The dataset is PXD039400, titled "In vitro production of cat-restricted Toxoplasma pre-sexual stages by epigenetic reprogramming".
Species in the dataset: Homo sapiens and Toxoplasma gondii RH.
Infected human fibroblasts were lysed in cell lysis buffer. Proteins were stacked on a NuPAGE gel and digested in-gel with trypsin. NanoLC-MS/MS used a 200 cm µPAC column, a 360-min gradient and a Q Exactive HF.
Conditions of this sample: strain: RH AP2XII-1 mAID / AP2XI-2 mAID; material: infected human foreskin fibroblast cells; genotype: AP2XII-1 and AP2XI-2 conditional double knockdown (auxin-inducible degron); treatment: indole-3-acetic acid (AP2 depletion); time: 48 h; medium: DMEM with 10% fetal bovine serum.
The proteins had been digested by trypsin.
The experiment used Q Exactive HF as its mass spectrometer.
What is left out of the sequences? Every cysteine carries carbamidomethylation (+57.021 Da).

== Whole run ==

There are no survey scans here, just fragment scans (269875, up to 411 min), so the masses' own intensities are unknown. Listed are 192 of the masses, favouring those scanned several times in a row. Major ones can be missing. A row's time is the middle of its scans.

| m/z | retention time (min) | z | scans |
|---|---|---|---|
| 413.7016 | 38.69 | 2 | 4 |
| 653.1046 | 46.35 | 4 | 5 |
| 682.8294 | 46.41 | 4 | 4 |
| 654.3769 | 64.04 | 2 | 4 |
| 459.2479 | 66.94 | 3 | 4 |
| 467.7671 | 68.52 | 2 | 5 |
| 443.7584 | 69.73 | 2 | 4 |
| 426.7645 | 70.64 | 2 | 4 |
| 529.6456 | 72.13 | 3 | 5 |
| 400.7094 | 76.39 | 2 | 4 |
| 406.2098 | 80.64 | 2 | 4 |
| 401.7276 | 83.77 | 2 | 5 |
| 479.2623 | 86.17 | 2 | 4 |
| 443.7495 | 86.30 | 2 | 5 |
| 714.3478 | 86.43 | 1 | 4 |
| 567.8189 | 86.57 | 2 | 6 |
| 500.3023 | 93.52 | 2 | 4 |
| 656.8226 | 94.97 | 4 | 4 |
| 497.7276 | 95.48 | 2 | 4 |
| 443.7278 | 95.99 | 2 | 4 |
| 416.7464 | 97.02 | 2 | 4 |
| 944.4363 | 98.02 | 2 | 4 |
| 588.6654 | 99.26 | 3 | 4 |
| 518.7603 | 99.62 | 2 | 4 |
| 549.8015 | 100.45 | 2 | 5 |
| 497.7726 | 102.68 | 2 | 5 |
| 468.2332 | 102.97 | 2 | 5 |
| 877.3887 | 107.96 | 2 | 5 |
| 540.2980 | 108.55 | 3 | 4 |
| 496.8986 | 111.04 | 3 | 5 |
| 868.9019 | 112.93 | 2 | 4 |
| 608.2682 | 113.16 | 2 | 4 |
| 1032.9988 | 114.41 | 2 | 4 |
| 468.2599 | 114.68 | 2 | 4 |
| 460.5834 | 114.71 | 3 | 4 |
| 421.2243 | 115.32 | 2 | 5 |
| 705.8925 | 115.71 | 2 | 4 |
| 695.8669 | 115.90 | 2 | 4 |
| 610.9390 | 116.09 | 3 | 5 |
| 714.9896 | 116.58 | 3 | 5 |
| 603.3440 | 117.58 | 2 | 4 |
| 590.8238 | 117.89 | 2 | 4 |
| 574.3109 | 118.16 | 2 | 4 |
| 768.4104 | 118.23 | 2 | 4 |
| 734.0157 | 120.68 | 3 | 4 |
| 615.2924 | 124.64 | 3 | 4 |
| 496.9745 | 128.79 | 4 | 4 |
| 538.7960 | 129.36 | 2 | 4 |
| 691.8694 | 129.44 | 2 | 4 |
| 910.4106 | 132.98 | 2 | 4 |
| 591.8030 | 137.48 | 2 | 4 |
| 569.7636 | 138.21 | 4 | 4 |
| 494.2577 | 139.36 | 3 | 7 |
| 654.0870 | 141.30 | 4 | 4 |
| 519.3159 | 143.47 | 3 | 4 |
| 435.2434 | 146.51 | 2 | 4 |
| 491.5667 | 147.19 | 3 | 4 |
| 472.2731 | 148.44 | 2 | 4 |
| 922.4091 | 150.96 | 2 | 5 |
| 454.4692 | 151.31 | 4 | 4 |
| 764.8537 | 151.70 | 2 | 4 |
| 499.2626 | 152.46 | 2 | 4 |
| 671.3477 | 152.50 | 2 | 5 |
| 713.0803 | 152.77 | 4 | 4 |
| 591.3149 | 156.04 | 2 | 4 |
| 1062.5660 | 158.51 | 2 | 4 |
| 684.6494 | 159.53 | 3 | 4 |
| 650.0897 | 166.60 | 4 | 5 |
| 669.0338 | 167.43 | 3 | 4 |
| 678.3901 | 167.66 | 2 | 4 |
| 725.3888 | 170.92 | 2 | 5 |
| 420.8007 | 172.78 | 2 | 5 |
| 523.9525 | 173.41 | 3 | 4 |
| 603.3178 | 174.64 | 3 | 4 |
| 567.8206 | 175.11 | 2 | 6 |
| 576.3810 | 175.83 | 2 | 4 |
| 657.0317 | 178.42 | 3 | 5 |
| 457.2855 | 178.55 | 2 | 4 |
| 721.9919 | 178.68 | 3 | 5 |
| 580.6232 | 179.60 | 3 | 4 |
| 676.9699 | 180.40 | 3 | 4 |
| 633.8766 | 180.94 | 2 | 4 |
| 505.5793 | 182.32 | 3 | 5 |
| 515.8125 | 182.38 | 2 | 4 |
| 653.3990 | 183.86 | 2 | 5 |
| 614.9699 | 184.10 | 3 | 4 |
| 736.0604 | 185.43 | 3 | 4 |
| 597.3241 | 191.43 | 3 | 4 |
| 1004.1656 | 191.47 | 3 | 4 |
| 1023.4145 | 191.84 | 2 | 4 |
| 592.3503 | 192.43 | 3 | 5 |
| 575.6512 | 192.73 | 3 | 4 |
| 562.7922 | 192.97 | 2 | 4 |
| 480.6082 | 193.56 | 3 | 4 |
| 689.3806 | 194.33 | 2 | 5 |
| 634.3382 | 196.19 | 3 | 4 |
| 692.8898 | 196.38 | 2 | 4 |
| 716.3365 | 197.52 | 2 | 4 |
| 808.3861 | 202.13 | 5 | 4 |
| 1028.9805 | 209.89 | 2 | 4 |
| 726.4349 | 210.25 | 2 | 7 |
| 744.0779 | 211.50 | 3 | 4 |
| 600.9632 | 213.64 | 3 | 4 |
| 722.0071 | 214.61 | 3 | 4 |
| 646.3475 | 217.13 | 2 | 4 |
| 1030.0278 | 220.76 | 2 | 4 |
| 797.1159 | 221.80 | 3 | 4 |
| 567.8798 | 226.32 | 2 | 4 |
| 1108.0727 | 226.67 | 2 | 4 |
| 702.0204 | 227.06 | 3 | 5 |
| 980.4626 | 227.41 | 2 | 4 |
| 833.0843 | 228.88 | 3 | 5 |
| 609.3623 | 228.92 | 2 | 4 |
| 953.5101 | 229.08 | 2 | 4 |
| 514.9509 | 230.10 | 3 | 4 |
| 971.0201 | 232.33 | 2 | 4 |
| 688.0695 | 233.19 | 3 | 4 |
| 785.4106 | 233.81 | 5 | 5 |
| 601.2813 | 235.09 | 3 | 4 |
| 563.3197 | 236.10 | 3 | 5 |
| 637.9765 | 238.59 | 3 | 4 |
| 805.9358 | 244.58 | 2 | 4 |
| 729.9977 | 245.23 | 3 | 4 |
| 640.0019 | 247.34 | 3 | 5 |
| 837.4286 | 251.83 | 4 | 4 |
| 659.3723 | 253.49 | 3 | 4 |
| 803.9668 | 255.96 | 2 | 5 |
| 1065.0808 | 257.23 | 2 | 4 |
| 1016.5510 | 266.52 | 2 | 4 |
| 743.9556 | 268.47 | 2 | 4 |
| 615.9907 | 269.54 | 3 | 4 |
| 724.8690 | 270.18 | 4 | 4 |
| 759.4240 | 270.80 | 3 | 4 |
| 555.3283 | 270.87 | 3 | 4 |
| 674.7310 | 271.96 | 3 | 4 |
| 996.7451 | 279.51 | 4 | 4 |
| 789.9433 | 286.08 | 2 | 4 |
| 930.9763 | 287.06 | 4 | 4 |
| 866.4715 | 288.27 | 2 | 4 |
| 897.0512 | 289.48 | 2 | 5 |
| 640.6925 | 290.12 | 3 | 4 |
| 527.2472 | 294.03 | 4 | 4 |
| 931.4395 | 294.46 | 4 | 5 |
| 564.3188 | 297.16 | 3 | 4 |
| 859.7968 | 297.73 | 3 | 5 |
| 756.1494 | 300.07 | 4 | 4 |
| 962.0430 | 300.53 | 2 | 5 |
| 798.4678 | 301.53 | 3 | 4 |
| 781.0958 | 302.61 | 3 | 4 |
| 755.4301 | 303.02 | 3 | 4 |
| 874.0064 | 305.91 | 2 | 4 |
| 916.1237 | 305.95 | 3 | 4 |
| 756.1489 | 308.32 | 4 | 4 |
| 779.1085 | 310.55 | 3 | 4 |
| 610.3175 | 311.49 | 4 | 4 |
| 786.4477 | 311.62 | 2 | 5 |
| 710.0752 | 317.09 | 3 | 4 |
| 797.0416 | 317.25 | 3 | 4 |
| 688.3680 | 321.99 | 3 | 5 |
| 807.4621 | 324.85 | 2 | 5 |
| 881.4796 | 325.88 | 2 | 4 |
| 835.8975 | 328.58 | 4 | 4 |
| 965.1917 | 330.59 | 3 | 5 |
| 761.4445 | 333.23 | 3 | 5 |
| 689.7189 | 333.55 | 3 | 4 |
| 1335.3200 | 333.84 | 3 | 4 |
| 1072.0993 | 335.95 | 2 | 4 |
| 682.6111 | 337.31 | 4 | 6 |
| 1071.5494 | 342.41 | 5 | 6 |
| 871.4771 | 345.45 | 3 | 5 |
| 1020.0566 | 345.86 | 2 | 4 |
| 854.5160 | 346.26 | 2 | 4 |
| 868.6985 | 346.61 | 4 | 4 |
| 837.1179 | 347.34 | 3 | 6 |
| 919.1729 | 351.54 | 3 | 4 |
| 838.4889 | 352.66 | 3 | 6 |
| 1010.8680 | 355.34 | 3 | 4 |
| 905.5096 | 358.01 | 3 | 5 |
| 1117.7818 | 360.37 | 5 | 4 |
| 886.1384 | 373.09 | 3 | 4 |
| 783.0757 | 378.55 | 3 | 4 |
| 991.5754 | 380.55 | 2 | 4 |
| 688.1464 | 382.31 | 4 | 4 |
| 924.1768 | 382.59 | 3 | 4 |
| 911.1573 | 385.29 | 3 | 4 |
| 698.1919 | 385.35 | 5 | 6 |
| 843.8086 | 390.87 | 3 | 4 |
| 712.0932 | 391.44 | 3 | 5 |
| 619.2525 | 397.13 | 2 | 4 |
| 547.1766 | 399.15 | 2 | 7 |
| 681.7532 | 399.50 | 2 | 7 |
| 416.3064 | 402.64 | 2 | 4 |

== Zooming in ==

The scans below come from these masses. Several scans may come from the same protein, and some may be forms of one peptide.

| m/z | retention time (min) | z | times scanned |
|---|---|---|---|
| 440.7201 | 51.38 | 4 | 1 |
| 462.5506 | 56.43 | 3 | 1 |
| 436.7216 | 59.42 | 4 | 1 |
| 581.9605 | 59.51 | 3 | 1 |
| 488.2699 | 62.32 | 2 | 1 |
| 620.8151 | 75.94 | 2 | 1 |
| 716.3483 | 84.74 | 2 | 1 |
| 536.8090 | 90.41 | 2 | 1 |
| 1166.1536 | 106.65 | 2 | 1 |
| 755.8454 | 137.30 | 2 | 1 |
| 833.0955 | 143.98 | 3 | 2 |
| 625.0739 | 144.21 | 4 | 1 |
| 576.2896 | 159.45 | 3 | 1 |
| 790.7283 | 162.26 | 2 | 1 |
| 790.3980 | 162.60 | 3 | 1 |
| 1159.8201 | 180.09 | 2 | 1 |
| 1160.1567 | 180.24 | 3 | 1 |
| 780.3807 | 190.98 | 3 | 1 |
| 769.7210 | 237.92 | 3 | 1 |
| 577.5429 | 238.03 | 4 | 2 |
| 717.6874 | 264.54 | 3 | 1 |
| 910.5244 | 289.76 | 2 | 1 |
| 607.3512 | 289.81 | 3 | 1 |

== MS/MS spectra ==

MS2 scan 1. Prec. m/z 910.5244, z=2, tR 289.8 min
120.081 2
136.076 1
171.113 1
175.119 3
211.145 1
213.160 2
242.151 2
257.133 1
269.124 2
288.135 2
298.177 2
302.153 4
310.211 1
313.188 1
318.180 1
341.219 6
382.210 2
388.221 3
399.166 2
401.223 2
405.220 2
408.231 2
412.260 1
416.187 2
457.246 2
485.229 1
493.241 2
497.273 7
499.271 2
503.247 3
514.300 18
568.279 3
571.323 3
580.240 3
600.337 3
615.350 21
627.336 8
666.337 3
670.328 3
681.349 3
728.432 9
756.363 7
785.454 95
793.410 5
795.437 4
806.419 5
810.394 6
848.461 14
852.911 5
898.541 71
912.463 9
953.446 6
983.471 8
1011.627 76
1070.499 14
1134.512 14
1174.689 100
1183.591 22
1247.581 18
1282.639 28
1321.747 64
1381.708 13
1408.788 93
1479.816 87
Shortlist:
1) VLQASFYLLGITPLER: confident
Peaks accounted for:
- immonium F, 120.08
- immonium Y, 136.08
- y1, 175.12
- int. PL, 211.15
- b2, 213.16
- int. LQ, 242.15
- int. LQA, 313.19
- b3, 341.22
- b4, 412.26
- y4-NH3, 497.27
- y4, 514.30
- y5, 615.35
- y6, 728.43
- y7, 785.45
- y14-H2O++, 795.44
- y8, 898.54
- y9, 1011.63
- y10, 1174.69
- y11, 1321.75
- y12, 1408.79
- y13, 1479.82
Apparently also in the isolation window: GLMVITGSESPIVVVLSGSM(ox)EPAFHR (3+, m/z 910.47): b2 171.11, b3 302.15, b4 401.22, y5 627.34, y11 1247.58

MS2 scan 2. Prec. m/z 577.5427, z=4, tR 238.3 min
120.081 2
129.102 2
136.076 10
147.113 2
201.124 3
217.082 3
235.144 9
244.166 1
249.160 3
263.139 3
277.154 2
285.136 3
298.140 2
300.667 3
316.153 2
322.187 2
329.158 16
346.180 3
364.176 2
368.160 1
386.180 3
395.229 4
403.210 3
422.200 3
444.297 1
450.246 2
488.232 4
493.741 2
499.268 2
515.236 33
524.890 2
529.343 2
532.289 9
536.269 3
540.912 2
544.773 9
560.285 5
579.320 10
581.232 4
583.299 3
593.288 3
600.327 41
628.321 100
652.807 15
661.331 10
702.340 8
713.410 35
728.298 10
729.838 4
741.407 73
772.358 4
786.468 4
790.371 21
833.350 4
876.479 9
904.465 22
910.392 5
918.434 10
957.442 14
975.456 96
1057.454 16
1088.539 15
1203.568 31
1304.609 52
Shortlist:
1) RGDWLIYVTDLGQEEHFTK: confident
Peaks accounted for:
- immonium F, 120.08
- y1-H2O, 129.10
- immonium Y, 136.08
- y1, 147.11
- int. VT, 201.12
- int. TD, 217.08
- int. YV-CO, 235.14
- int. IY-CO, 249.16
- int. YV, 263.14
- int. IY, 277.15
- int. HF, 285.14
- int. VTD-H2O, 298.14
- int. VTD, 316.15
- b3, 329.16
- int. HFT, 386.18
- y3, 395.23
- y8++, 488.23
- b4, 515.24
- y4, 532.29
- y9++, 544.77
- y10-H2O++, 593.29
- a5, 600.33
- b5, 628.32
- y11++, 652.81
- y5, 661.33
- y12++, 702.34
- a6, 713.41
- b6, 741.41
- y6-H2O, 772.36
- y6, 790.37
- a7, 876.48
- b7, 904.47
- y7, 918.43
- y8-H2O, 957.44
- y8, 975.46
- y9, 1088.54
- y10, 1203.57
- y11, 1304.61

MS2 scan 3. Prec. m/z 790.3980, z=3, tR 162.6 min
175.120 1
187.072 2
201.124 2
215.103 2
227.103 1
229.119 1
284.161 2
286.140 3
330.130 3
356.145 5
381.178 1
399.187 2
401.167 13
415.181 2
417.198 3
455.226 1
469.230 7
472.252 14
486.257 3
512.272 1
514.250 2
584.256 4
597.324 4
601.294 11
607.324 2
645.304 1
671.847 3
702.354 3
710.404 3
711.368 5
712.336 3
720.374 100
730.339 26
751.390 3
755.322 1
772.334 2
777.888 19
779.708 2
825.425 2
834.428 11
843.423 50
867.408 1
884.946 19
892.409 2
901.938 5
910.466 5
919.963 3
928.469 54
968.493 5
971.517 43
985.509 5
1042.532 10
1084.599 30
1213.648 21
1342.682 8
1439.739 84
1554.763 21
Shortlist:
1) ADVDISTLDPEELKIEEPAER: confident
Peaks accounted for:
- y1, 175.12
- b2, 187.07
- int. IS, 201.12
- int. DV, 215.10
- int. PE, 227.10
- int. DI, 229.12
- b3, 286.14
- int. DVD, 330.13
- int. PEE, 356.15
- b4, 401.17
- int. DIST, 417.20
- y4-NH3, 455.23
- int. PEEL, 469.23
- y4, 472.25
- y8++, 486.26
- b5, 514.25
- int. PEELK, 597.32
- y10++, 607.32
- y11++, 671.85
- y12-H2O++, 711.37
- y12++, 720.37
- y6, 730.34
- y13++, 777.89
- y14++, 834.43
- y7, 843.42
- b16++, 884.95
- y16-NH3++, 919.96
- y16++, 928.47
- y8, 971.52
- y18++, 1042.53
- y9, 1084.60
- y10, 1213.65
- y11, 1342.68
- y12, 1439.74
- y13, 1554.76

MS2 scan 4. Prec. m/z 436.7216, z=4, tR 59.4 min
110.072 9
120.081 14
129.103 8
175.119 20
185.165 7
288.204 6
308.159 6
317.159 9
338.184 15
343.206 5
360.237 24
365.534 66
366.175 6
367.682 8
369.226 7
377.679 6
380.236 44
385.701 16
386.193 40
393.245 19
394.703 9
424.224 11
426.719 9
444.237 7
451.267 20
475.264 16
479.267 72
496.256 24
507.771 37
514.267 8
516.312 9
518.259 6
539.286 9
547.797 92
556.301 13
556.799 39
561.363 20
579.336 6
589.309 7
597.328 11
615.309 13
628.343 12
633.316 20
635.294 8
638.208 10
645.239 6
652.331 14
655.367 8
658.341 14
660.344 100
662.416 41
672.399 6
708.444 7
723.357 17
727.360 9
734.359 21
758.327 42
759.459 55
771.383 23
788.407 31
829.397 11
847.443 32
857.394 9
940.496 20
Shortlist:
1) LDHMGFGVVQGQDGKR: confident
Peaks accounted for:
- immonium H, 110.07
- immonium F, 120.08
- y1, 175.12
- a3, 338.18
- y3-NH3, 343.21
- y3, 360.24
- b3, 366.18
- y7-H2O++, 385.70
- y7-NH3++, 386.19
- y7++, 394.70
- y8++, 444.24
- y4, 475.26
- b12++, 635.29
- y6, 660.34
- b7, 758.33
- y7-NH3, 771.38
- y7, 788.41
- a8, 829.40
- b8, 857.39

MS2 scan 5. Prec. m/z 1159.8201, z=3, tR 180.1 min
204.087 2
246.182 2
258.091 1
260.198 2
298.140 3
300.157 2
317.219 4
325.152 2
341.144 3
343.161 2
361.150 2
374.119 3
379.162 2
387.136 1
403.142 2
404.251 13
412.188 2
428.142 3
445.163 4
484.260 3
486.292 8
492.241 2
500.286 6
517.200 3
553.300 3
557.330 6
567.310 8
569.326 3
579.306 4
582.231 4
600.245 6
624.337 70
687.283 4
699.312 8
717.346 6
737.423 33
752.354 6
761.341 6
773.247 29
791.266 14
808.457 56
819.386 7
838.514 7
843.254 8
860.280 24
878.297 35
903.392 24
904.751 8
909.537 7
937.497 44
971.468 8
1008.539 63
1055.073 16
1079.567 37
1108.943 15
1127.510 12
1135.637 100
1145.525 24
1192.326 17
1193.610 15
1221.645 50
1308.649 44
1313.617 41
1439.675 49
Shortlist:
1) ESGDGCNASPCTGTTVADEEMDNAAEAIGYSAVK: probable
Peaks accounted for:
- y2, 246.18
- int. PC, 258.09
- y3, 317.22
- int. AAEA, 343.16
- int. DEE, 374.12
- int. GYSA, 379.16
- int. GCNA, 403.14
- y4, 404.25
- b5-H2O, 428.14
- y5, 567.31
- y6, 624.34
- y7, 737.42
- b8-H2O, 773.25
- b8, 791.27
- y8, 808.46
- b9-H2O, 860.28
- b9, 878.30
- y9, 937.50
- y10, 1008.54
- y11, 1079.57
- y12, 1193.61
- y13, 1308.65
- y14, 1439.68

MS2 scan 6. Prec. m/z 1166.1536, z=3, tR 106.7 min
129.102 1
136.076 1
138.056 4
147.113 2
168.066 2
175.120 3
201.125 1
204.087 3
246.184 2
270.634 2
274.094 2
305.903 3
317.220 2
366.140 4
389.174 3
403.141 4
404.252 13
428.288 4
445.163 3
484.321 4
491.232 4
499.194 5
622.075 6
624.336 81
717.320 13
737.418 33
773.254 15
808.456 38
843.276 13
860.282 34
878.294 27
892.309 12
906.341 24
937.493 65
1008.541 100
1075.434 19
Shortlist:
1) ESGDGCNASPCTGTTVADEEM(ox)DNAAEAIGYSAVK selected as M+3: likely
2) ESGDGCNASPCTGTTVADEEM(ox)DN(deam)AAEAIGYSAVK selected as M+2: unlikely
The extra dalton could be deamidation or an isotope peak.
Peaks accounted for (first sequence):
- y1-H2O, 129.10
- immonium Y, 136.08
- y1, 147.11
- int. TV, 201.13
- y2, 246.18
- y3, 317.22
- int. GCNA, 403.14
- y4, 404.25
- y6, 624.34
- y7, 737.42
- b8-H2O, 773.25
- y8, 808.46
- b9-H2O, 860.28
- b9, 878.29
- y9, 937.49
- y10, 1008.54

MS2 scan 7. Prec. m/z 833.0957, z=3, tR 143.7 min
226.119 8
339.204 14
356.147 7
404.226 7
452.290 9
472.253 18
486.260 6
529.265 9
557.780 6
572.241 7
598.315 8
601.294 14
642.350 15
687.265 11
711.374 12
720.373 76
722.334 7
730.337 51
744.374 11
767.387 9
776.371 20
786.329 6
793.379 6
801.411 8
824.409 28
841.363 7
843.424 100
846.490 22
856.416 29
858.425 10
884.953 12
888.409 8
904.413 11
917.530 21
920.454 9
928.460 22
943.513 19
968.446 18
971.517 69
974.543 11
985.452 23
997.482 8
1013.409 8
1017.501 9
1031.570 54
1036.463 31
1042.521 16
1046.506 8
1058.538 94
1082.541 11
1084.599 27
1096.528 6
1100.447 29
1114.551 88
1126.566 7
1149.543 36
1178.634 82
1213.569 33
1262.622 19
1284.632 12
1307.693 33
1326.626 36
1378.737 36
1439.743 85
Compared with scan 3, the neutral mass is about 128.09 Da heavier. The peaks in common include that scan's y7, y8, y8++, y9, y12, y12++, y16++ and y18++. Moved by the same mass: scan 3's b4 to 529.27 (b5 here), b5 to 642.35 (b6 here).
Shortlist:
1) KADVDISTLDPEELKIEEPAER: confident
Peaks accounted for:
- int. PEE, 356.15
- y4, 472.25
- y8++, 486.26
- b5, 529.27
- y10-H2O++, 598.32
- y5, 601.29
- b6, 642.35
- b7-H2O, 711.37
- y12++, 720.37
- y6, 730.34
- y7, 843.42
- y15++, 884.95
- y16++, 928.46
- b9, 943.51
- y8, 971.52
- y18++, 1042.52
- b10, 1058.54
- y9, 1084.60
- b12, 1284.63
- y12, 1439.74
Apparently also in the isolation window: LPQLLDQAVDDM(ox)YK (2+, m/z 832.92): b3 339.20, b4 452.29, y4 572.24, y5 687.27, y11 1326.63

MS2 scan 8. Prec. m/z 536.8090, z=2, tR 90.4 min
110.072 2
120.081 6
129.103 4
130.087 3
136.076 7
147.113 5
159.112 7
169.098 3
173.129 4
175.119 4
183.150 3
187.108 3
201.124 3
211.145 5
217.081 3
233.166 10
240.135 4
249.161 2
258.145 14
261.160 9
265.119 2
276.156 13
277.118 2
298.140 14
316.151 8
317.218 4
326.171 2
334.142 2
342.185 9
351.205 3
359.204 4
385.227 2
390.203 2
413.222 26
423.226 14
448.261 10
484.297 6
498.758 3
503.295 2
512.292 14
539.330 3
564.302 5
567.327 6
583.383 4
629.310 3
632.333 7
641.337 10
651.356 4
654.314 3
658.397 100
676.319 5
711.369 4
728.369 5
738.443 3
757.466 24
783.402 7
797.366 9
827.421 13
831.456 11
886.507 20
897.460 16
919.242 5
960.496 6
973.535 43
Shortlist:
1) VSEVPLMAVK: confident
Peaks accounted for:
- y1-H2O, 129.10
- y1-NH3, 130.09
- y1, 147.11
- a2, 159.11
- b2-H2O, 169.10
- int. PL-CO, 183.15
- b2, 187.11
- int. PL, 211.15
- int. SE, 217.08
- b3-H2O, 298.14
- b3, 316.15
- y3, 317.22
- int. EVP, 326.17
- int. PLM, 342.19
- int. PLMA, 413.22
- y4, 448.26
- int. PLMAV, 512.29
- y6, 658.40
- y7, 757.47
- y8, 886.51
- y9, 973.54

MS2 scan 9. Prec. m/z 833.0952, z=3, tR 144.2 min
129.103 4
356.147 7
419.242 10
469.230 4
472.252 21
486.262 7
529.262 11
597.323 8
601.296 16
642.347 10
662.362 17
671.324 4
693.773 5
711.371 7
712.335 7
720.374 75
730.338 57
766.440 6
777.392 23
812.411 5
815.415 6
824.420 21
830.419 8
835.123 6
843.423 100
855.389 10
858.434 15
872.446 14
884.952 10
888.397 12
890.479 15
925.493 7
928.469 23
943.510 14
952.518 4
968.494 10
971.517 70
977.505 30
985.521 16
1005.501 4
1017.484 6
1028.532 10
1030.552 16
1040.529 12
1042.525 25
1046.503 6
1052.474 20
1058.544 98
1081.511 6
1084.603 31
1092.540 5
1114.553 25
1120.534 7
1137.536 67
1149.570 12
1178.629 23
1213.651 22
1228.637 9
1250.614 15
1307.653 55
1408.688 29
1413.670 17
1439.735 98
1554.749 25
Same precursor as scan 7. Recurring here: that scan's y8, y8++, y9, y12, y12++, y15++, y16++ and y18++.
Shortlist:
1) KADVDISTLDPEELKIEEPAER: confident
Peaks accounted for:
- int. PEE, 356.15
- int. PEEL, 469.23
- y4, 472.25
- y8++, 486.26
- b5, 529.26
- int. PEELK, 597.32
- y5, 601.30
- b6, 642.35
- b7-H2O, 711.37
- y12++, 720.37
- y6, 730.34
- b8-H2O, 812.41
- b8, 830.42
- y7, 843.42
- y15++, 884.95
- b9-H2O, 925.49
- y16++, 928.47
- b9, 943.51
- y8, 971.52
- b10-H2O, 1040.53
- y18++, 1042.53
- b10, 1058.54
- y9, 1084.60
- y20++, 1149.57
- y10, 1213.65
- b13, 1413.67
- y12, 1439.74

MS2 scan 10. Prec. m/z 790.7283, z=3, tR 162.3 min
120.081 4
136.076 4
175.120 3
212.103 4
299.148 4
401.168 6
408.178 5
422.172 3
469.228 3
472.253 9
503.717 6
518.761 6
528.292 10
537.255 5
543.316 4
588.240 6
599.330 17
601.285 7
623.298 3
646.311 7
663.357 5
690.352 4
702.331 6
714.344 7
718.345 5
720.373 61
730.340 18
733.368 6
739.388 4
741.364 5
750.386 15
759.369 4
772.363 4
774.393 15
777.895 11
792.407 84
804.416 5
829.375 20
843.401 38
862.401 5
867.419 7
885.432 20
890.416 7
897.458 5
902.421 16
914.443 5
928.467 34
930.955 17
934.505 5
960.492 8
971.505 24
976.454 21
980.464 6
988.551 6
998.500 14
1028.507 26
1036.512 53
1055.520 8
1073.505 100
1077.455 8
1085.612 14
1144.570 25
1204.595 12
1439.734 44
Shortlist:
1) ADVDISTLDPEELKIEEPAER selected as M+1: confident
Peaks accounted for:
- y1, 175.12
- b4, 401.17
- int. PEEL, 469.23
- y4, 472.25
- b6, 601.29
- b7, 702.33
- y12++, 720.37
- y6, 730.34
- y13++, 777.90
- y16++, 928.47
- y12, 1439.73

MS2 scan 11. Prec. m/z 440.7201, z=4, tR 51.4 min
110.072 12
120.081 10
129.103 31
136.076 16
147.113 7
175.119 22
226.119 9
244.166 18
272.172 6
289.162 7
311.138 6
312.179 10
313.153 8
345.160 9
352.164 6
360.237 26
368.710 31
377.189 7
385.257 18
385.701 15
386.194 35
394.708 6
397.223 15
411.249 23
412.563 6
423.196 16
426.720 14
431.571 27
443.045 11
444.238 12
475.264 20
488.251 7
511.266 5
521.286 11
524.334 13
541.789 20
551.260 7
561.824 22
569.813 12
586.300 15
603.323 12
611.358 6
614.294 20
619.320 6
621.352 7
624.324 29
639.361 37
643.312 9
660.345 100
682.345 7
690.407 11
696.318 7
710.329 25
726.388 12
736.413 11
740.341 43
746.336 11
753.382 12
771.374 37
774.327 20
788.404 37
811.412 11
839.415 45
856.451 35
Against scan 4, the neutral mass is about 15.99 Da heavier. The peaks in common include that scan's y1, y3, y4, y6, y7, y7++ and y8++. Shifted by that mass: scan 4's b7 to 774.33.
Shortlist:
1) LDHM(ox)GFGVVQGQDGKR: confident
Peaks accounted for:
- immonium H, 110.07
- immonium F, 120.08
- y1, 175.12
- y3, 360.24
- y7-H2O++, 385.70
- y7-NH3++, 386.19
- y7++, 394.71
- y8++, 444.24
- y4, 475.26
- y5-NH3, 586.30
- y5, 603.32
- b12++, 643.31
- y6, 660.35
- b7-CH4SO, 710.33
- a7, 746.34
- y7-NH3, 771.37
- b7, 774.33
- y7, 788.40

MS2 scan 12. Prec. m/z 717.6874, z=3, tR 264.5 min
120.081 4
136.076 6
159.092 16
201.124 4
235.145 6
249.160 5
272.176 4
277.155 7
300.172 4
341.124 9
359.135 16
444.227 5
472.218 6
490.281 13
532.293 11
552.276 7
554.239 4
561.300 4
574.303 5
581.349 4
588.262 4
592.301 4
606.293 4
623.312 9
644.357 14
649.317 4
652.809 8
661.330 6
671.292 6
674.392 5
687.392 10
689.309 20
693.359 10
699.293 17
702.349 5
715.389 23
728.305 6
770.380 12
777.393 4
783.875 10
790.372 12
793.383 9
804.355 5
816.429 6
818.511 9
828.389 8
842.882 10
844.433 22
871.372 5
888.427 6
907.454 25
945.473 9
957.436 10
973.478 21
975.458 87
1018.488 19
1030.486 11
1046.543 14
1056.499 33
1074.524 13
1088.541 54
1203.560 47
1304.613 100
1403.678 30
Against scan 2, the neutral mass is about 156.10 Da lighter. The peaks in common include that scan's y5, y6, y8, y9, y10, y11, y11++ and y12++. Shifted by that mass: that scan's b4 to 359.14 (b3 here), b5 to 472.22 (b4 here).
Shortlist:
1) GDWLIYVTDLGQEEHFTK: confident
Peaks accounted for:
- immonium F, 120.08
- immonium Y, 136.08
- immonium W, 159.09
- int. VT, 201.12
- int. IY-CO, 249.16
- int. WL-CO, 272.18
- int. IY, 277.16
- int. WL, 300.17
- b3-H2O, 341.12
- b3, 359.14
- a4, 444.23
- b4, 472.22
- y4, 532.29
- y11++, 652.81
- y5, 661.33
- y12++, 702.35
- y13++, 783.88
- y6, 790.37
- y8-H2O, 957.44
- y8, 975.46
- y9, 1088.54
- y10, 1203.56
- y11, 1304.61
- y12, 1403.68
Apparently also in the isolation window: RYGLPGAEETLMQEFNQHFASGNFK (4+, m/z 718.60): b4 490.28, y5 552.28, y6 623.31, b7 715.39, y7 770.38, b8 844.43, b9 973.48, b10 1074.52

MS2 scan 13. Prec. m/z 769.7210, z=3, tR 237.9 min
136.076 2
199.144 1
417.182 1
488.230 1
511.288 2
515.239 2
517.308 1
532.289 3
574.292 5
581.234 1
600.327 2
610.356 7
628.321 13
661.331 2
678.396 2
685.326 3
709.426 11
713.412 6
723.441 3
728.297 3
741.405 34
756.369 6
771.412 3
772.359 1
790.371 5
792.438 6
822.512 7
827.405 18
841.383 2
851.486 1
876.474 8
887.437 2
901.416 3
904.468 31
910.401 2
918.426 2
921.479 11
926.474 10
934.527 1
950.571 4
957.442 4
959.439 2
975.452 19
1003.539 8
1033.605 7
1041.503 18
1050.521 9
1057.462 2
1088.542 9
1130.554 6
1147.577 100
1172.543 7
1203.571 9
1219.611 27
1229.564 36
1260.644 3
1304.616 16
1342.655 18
Same neutral mass as scan 2, in a different charge state and at about the same time. The peaks in common include that scan's y5, y6, y7, y8, y8++, y9, y10 and y11.
Shortlist:
1) RGDWLIYVTDLGQEEHFTK: confident
Peaks accounted for:
- immonium Y, 136.08
- y8++, 488.23
- b4, 515.24
- y4, 532.29
- a5, 600.33
- b5, 628.32
- y5, 661.33
- a6, 713.41
- b6, 741.41
- y6-H2O, 772.36
- y6, 790.37
- a7, 876.47
- b7-NH3, 887.44
- y7-NH3, 901.42
- b7, 904.47
- y7, 918.43
- y8-H2O, 957.44
- y8, 975.45
- b8, 1003.54
- y9, 1088.54
- y10, 1203.57
- b10, 1219.61
- y11, 1304.62

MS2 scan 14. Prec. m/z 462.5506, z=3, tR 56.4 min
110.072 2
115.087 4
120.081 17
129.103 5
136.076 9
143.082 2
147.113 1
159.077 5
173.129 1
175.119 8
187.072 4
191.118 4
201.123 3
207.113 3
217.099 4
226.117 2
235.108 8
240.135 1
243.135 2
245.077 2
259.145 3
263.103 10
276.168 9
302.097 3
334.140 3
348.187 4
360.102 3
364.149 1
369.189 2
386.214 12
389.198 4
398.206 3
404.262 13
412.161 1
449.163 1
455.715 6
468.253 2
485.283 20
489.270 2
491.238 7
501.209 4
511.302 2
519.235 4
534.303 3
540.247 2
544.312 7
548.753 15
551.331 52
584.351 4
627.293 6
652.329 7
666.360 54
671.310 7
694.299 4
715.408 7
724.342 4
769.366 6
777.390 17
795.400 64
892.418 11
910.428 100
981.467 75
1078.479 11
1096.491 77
Shortlist:
1) AAFDADEDFKTR: confident
Peaks accounted for:
- a2, 115.09
- immonium F, 120.08
- b2, 143.08
- int. DA-CO, 159.08
- y1, 175.12
- int. DA, 187.07
- int. FD-CO, 235.11
- int. DE, 245.08
- y2-NH3, 259.15
- int. FD, 263.10
- y2, 276.17
- int. DAD, 302.10
- int. AFD, 334.14
- int. DED, 360.10
- y6-H2O++, 389.20
- y6++, 398.21
- y3, 404.26
- y7++, 455.72
- y8++, 491.24
- y4-NH3, 534.30
- y9++, 548.75
- y4, 551.33
- y5, 666.36
- y6-H2O, 777.39
- y6, 795.40
- y7-H2O, 892.42
- y7, 910.43
- y8, 981.47
- y9-H2O, 1078.48
- y9, 1096.49

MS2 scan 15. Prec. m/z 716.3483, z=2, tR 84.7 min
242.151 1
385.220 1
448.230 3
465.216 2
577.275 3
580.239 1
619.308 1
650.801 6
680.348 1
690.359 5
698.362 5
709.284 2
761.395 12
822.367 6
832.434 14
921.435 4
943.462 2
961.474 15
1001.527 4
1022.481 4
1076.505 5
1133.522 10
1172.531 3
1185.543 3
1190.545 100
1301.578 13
Shortlist:
1) LQGGDEAALESWR: confident
Peaks accounted for:
- b2, 242.15
- y3, 448.23
- y4, 577.28
- y12-H2O++, 650.80
- y5, 690.36
- y6, 761.40
- y7, 832.43
- y8-H2O, 943.46
- y8, 961.47
- y9, 1076.51
- y10, 1133.52
- y11-H2O, 1172.53
- y11, 1190.55
- y12-NH3, 1301.58

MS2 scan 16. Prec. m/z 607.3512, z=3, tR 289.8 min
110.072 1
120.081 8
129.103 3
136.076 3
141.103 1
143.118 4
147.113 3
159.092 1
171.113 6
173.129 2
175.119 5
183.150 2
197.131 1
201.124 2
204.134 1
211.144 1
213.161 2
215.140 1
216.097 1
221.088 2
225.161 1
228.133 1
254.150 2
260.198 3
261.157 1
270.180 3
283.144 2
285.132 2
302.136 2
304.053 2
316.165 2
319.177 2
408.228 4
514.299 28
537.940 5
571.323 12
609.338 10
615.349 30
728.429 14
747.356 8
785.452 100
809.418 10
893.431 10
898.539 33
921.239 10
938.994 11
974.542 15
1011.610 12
The same neutral mass as scan 1, at another charge and at about the same time. The peaks in common include that scan's b2, y1, y4, y5, y6, y7, y8 and y9.
Shortlist:
1) VLQASFYLLGITPLER: confident
Peaks accounted for:
- immonium F, 120.08
- immonium Y, 136.08
- int. LG-CO, 143.12
- int. LG, 171.11
- y1, 175.12
- int. PL-CO, 183.15
- int. IT-H2O, 197.13
- int. PL, 211.14
- b2, 213.16
- int. IT, 215.14
- y4, 514.30
- y5, 615.35
- y6, 728.43
- y7, 785.45
- b7, 809.42
- y8, 898.54
- y9, 1011.61

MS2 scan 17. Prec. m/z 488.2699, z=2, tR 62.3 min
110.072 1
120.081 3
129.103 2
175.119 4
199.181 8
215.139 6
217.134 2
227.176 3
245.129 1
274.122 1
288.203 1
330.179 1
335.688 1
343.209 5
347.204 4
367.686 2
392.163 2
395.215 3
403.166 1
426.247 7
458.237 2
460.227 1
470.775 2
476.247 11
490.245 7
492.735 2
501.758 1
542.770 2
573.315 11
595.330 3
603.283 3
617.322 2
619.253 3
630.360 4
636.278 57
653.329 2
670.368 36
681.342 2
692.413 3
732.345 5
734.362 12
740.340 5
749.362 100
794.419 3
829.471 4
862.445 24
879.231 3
Shortlist:
1) LLLCEATR: confident
Peaks accounted for:
- y1, 175.12
- a2, 199.18
- b2, 227.18
- int. LC, 274.12
- y3-NH3, 330.18
- y3, 347.20
- int. LCE, 403.17
- y4-H2O, 458.24
- y4, 476.25
- y5-NH3, 619.25
- y5, 636.28
- y6, 749.36
- y7, 862.45

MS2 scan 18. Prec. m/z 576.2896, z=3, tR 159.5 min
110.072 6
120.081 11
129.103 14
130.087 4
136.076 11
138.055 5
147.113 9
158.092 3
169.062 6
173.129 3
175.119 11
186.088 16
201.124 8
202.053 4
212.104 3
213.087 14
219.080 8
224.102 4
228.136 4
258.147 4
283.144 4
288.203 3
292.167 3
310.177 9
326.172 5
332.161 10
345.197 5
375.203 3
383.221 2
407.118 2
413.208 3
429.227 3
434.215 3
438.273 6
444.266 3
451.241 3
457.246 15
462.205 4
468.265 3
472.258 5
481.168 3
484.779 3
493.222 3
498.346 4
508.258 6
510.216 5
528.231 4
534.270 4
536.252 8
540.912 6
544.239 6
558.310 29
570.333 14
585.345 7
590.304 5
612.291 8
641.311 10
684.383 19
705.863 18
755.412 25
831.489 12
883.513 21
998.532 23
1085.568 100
Shortlist:
1) ANMPDISDLNAFYKK: probable
Peaks accounted for:
- immonium F, 120.08
- y1-H2O, 129.10
- y1-NH3, 130.09
- immonium Y, 136.08
- y1, 147.11
- a2, 158.09
- b2-NH3, 169.06
- int. IS-CO, 173.13
- b2, 186.09
- int. IS, 201.12
- int. PD, 213.09
- int. LN, 228.14
- int. YK, 292.17
- int. PDI, 326.17
- y3, 438.27
- int. PDISD, 528.23
- y4, 585.35
- y12++, 705.86
- y7, 883.51
- y8, 998.53
- y9, 1085.57

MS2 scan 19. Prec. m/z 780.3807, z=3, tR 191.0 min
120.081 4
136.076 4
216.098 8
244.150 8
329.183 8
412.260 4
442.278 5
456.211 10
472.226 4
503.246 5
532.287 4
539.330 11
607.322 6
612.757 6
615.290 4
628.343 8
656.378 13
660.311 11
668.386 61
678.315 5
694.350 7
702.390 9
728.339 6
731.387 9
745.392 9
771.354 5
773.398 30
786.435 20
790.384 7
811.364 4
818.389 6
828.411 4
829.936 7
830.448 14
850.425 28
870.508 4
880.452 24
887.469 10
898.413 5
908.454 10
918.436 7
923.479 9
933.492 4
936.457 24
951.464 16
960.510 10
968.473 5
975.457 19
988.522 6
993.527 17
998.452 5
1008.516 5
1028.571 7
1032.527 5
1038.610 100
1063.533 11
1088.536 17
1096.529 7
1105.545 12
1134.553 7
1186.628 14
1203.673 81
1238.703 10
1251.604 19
Shortlist:
1) RGDW(diox)LIYVTDLGQEEHFTK: unlikely
Peaks accounted for:
- immonium F, 120.08
- immonium Y, 136.08
- y4, 532.29
- b5, 660.31
- b6, 773.40
- y6, 790.38
- y7, 918.44
- b7, 936.46
- y8, 975.46
- y9, 1088.54
- b10, 1251.60

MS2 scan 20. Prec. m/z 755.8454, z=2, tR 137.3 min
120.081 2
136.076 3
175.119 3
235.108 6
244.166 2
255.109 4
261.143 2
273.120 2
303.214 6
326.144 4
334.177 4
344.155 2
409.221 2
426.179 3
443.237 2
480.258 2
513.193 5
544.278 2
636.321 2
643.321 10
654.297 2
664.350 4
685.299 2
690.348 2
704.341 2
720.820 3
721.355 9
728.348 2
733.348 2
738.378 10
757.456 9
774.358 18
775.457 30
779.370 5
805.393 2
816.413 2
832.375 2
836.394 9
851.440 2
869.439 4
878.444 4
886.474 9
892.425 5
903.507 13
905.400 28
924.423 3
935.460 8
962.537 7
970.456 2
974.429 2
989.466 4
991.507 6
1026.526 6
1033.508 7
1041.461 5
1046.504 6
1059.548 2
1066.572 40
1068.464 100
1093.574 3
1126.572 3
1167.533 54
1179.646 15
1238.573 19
Shortlist:
1) GNTAVYMMYAYAR: confident
Peaks accounted for:
- immonium Y, 136.08
- y1, 175.12
- int. YA, 235.11
- b3-H2O, 255.11
- b3, 273.12
- b4-H2O, 326.14
- int. AVY, 334.18
- b4, 344.16
- y3, 409.22
- y4, 480.26
- y5, 643.32
- y6, 774.36
- y7, 905.40
- y8, 1068.46
- y9, 1167.53
- y10, 1238.57

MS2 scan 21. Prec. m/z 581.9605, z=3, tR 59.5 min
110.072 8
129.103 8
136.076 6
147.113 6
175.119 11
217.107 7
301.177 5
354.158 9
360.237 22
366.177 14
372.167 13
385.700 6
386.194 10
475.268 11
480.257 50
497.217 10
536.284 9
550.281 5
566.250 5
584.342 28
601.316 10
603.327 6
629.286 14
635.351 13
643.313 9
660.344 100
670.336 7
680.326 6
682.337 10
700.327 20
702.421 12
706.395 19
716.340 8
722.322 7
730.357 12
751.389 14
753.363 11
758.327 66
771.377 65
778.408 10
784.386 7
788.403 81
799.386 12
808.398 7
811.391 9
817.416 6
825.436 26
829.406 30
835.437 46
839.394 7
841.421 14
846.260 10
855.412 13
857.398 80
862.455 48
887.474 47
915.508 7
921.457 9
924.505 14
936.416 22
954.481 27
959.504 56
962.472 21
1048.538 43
Same neutral mass as scan 4, in a different charge state and at about the same time. Recurring here: scan 4's b3, b7, b8, y1, y3, y4, y6 and y7.
Shortlist:
1) LDHMGFGVVQGQDGKR: confident
Peaks accounted for:
- immonium H, 110.07
- y1, 175.12
- y3, 360.24
- b3, 366.18
- y7-H2O++, 385.70
- y7-NH3++, 386.19
- y4, 475.27
- b4, 497.22
- y5, 603.33
- y6-NH3, 643.31
- y6, 660.34
- b7, 758.33
- y7-NH3, 771.38
- y7, 788.40
- a8, 829.41
- b8-H2O, 839.39
- b8, 857.40
- y8, 887.47
Apparently also in the isolation window: SNQEAVDFVR (2+, m/z 582.79): y4 536.28, y5 635.35, y6 706.40, y7 835.44

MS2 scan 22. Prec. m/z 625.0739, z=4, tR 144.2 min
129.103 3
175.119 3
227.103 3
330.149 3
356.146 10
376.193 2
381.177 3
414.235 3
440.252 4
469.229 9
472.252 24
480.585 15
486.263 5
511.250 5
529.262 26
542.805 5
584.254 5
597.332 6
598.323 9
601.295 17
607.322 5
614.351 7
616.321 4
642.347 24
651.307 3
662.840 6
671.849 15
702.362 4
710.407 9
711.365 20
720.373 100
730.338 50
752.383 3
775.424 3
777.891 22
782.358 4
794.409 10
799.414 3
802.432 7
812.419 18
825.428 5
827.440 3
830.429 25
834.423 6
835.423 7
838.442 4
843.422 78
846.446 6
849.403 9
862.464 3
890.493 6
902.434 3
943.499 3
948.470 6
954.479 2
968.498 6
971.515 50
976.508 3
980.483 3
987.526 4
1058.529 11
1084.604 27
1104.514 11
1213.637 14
Same neutral mass as scan 7, in a different charge state and at about the same time. Recurring here: scan 7's y4, y5, y6, y7, y8, y8++, y9 and y12++.
Shortlist:
1) KADVDISTLDPEELKIEEPAER: confident
Peaks accounted for:
- y1, 175.12
- int. PE, 227.10
- int. PEE, 356.15
- b4, 414.24
- int. PEEL, 469.23
- y4, 472.25
- y12+++, 480.59
- y8++, 486.26
- b5-H2O, 511.25
- b5, 529.26
- y9++, 542.81
- y10-H2O++, 598.32
- y5, 601.30
- y10++, 607.32
- a6, 614.35
- b6, 642.35
- y11-H2O++, 662.84
- y11++, 671.85
- int. PEELKI, 710.41
- b7-H2O, 711.37
- y12++, 720.37
- y6, 730.34
- y13++, 777.89
- a8, 802.43
- b8-H2O, 812.42
- y14-H2O++, 825.43
- b8, 830.43
- y14++, 834.42
- y7, 843.42
- y8, 971.52
- y17-NH3++, 976.51
- b10, 1058.53
- y9, 1084.60
- y10, 1213.64

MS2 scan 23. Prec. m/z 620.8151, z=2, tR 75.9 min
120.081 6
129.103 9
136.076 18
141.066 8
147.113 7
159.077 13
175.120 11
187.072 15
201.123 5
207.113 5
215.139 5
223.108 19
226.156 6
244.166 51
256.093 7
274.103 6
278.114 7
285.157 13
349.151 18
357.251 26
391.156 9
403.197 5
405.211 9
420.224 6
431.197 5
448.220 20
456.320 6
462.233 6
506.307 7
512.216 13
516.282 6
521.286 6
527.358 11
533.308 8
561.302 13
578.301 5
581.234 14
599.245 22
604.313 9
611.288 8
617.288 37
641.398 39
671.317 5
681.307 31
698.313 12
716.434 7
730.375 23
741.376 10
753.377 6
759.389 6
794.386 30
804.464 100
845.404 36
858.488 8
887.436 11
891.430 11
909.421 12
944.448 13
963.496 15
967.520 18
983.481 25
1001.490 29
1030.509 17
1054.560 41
Shortlist:
1) GESYYNAVLPK: confident
Peaks accounted for:
- y1-H2O, 129.10
- immonium Y, 136.08
- y1, 147.11
- a2, 159.08
- b2, 187.07
- y2-H2O, 226.16
- y2, 244.17
- b3-H2O, 256.09
- b3, 274.10
- int. NAV, 285.16
- int. YNA, 349.15
- y3, 357.25
- int. YNAV, 448.22
- y4, 456.32
- int. YYNA, 512.22
- y5, 527.36
- y6, 641.40
- y7, 804.46
- y8, 967.52
- y9, 1054.56

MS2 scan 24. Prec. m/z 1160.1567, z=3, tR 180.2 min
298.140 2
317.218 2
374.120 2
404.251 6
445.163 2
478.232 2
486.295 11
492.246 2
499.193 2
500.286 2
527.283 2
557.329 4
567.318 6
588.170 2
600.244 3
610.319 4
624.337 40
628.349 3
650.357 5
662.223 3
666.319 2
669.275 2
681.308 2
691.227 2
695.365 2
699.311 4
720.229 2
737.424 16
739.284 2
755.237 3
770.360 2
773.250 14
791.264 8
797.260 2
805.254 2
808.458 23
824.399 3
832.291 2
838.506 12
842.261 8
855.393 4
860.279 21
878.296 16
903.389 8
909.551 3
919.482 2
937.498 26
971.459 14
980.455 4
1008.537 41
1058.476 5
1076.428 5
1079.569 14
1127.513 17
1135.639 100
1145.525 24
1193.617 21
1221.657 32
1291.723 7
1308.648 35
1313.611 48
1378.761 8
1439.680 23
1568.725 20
Shortlist:
1) ESGDGCNASPCTGTTVADEEMDNAAEAIGYSAVK selected as M+1: probable
Peaks accounted for:
- y3, 317.22
- int. DEE, 374.12
- y4, 404.25
- y5, 567.32
- b6-H2O, 588.17
- y6, 624.34
- b7, 720.23
- y7, 737.42
- b8-H2O, 773.25
- b8, 791.26
- y8, 808.46
- b9-H2O, 860.28
- b9, 878.30
- y9-H2O, 919.48
- y9, 937.50
- y10, 1008.54
- y11, 1079.57
- y12, 1193.62
- y13, 1308.65
- y14, 1439.68
- y15, 1568.73

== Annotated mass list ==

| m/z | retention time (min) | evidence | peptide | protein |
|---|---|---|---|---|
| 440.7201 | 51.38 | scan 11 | LDHM(ox)GFGVVQGQDGKR | arginine--tRNA ligase (A0A0F7UU48) |
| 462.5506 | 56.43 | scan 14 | AAFDADEDFKTR | arginine--tRNA ligase (A0A0F7UU48) |
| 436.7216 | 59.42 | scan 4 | LDHMGFGVVQGQDGKR | arginine--tRNA ligase (A0A0F7UU48) |
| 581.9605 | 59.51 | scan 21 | LDHMGFGVVQGQDGKR | arginine--tRNA ligase (A0A0F7UU48) |
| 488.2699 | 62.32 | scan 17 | LLLCEATR | arginine--tRNA ligase (A0A0F7UU48) |
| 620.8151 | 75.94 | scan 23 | GESYYNAVLPK | arginine--tRNA ligase (A0A0F7UU48) |
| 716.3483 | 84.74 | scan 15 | LQGGDEAALESWR | arginine--tRNA ligase (A0A0F7UU48) |
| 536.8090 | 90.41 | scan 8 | VSEVPLMAVK | arginine--tRNA ligase (A0A0F7UU48) |
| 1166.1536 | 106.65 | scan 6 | ESGDGCNASPCTGTTVADEEM(ox)DNAAEAIGYSAVK selected as M+3 (uncertain) | arginine--tRNA ligase (A0A0F7UU48) |
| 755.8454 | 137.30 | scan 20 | GNTAVYMMYAYAR | arginine--tRNA ligase (A0A0F7UU48) |
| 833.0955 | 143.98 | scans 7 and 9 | KADVDISTLDPEELKIEEPAER | arginine--tRNA ligase (A0A0F7UU48) |
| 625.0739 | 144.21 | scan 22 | KADVDISTLDPEELKIEEPAER | arginine--tRNA ligase (A0A0F7UU48) |
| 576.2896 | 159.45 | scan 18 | ANMPDISDLNAFYKK | arginine--tRNA ligase (A0A0F7UU48) |
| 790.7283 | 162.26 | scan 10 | ADVDISTLDPEELKIEEPAER selected as M+1 | arginine--tRNA ligase (A0A0F7UU48) |
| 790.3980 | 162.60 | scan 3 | ADVDISTLDPEELKIEEPAER | arginine--tRNA ligase (A0A0F7UU48) |
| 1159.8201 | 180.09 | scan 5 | ESGDGCNASPCTGTTVADEEMDNAAEAIGYSAVK | arginine--tRNA ligase (A0A0F7UU48) |
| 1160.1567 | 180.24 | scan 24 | ESGDGCNASPCTGTTVADEEMDNAAEAIGYSAVK selected as M+1 | arginine--tRNA ligase (A0A0F7UU48) |
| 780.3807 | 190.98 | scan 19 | RGDW(diox)LIYVTDLGQEEHFTK (only a guess) | arginine--tRNA ligase (A0A0F7UU48), if the peptide is right |
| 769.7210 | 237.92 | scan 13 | RGDWLIYVTDLGQEEHFTK | arginine--tRNA ligase (A0A0F7UU48) |
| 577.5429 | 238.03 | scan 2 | RGDWLIYVTDLGQEEHFTK | arginine--tRNA ligase (A0A0F7UU48) |
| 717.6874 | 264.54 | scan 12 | GDWLIYVTDLGQEEHFTK | arginine--tRNA ligase (A0A0F7UU48) |
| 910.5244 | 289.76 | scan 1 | VLQASFYLLGITPLER | arginine--tRNA ligase (A0A0F7UU48) |
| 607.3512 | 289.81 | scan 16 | VLQASFYLLGITPLER | arginine--tRNA ligase (A0A0F7UU48) |

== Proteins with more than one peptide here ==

- Scans 1, 2, 3, 4, 5, 6, 7, 8, 9, 10, 11, 12, 13, 14, 15, 16, 17, 18, 20, 21, 22, 23 and 24: 14 peptides of arginine--tRNA ligase (BN1205_008800, A0A0F7UU48, Toxoplasma gondii). These scans cover residues 200-214, 217-228, 236-248, 273-283, 307-316, 339-357, 375-390, 430-463, 487-499, 506-527, 582-589 and 591-606 of its 607 residues. Scan 19 may belong here too.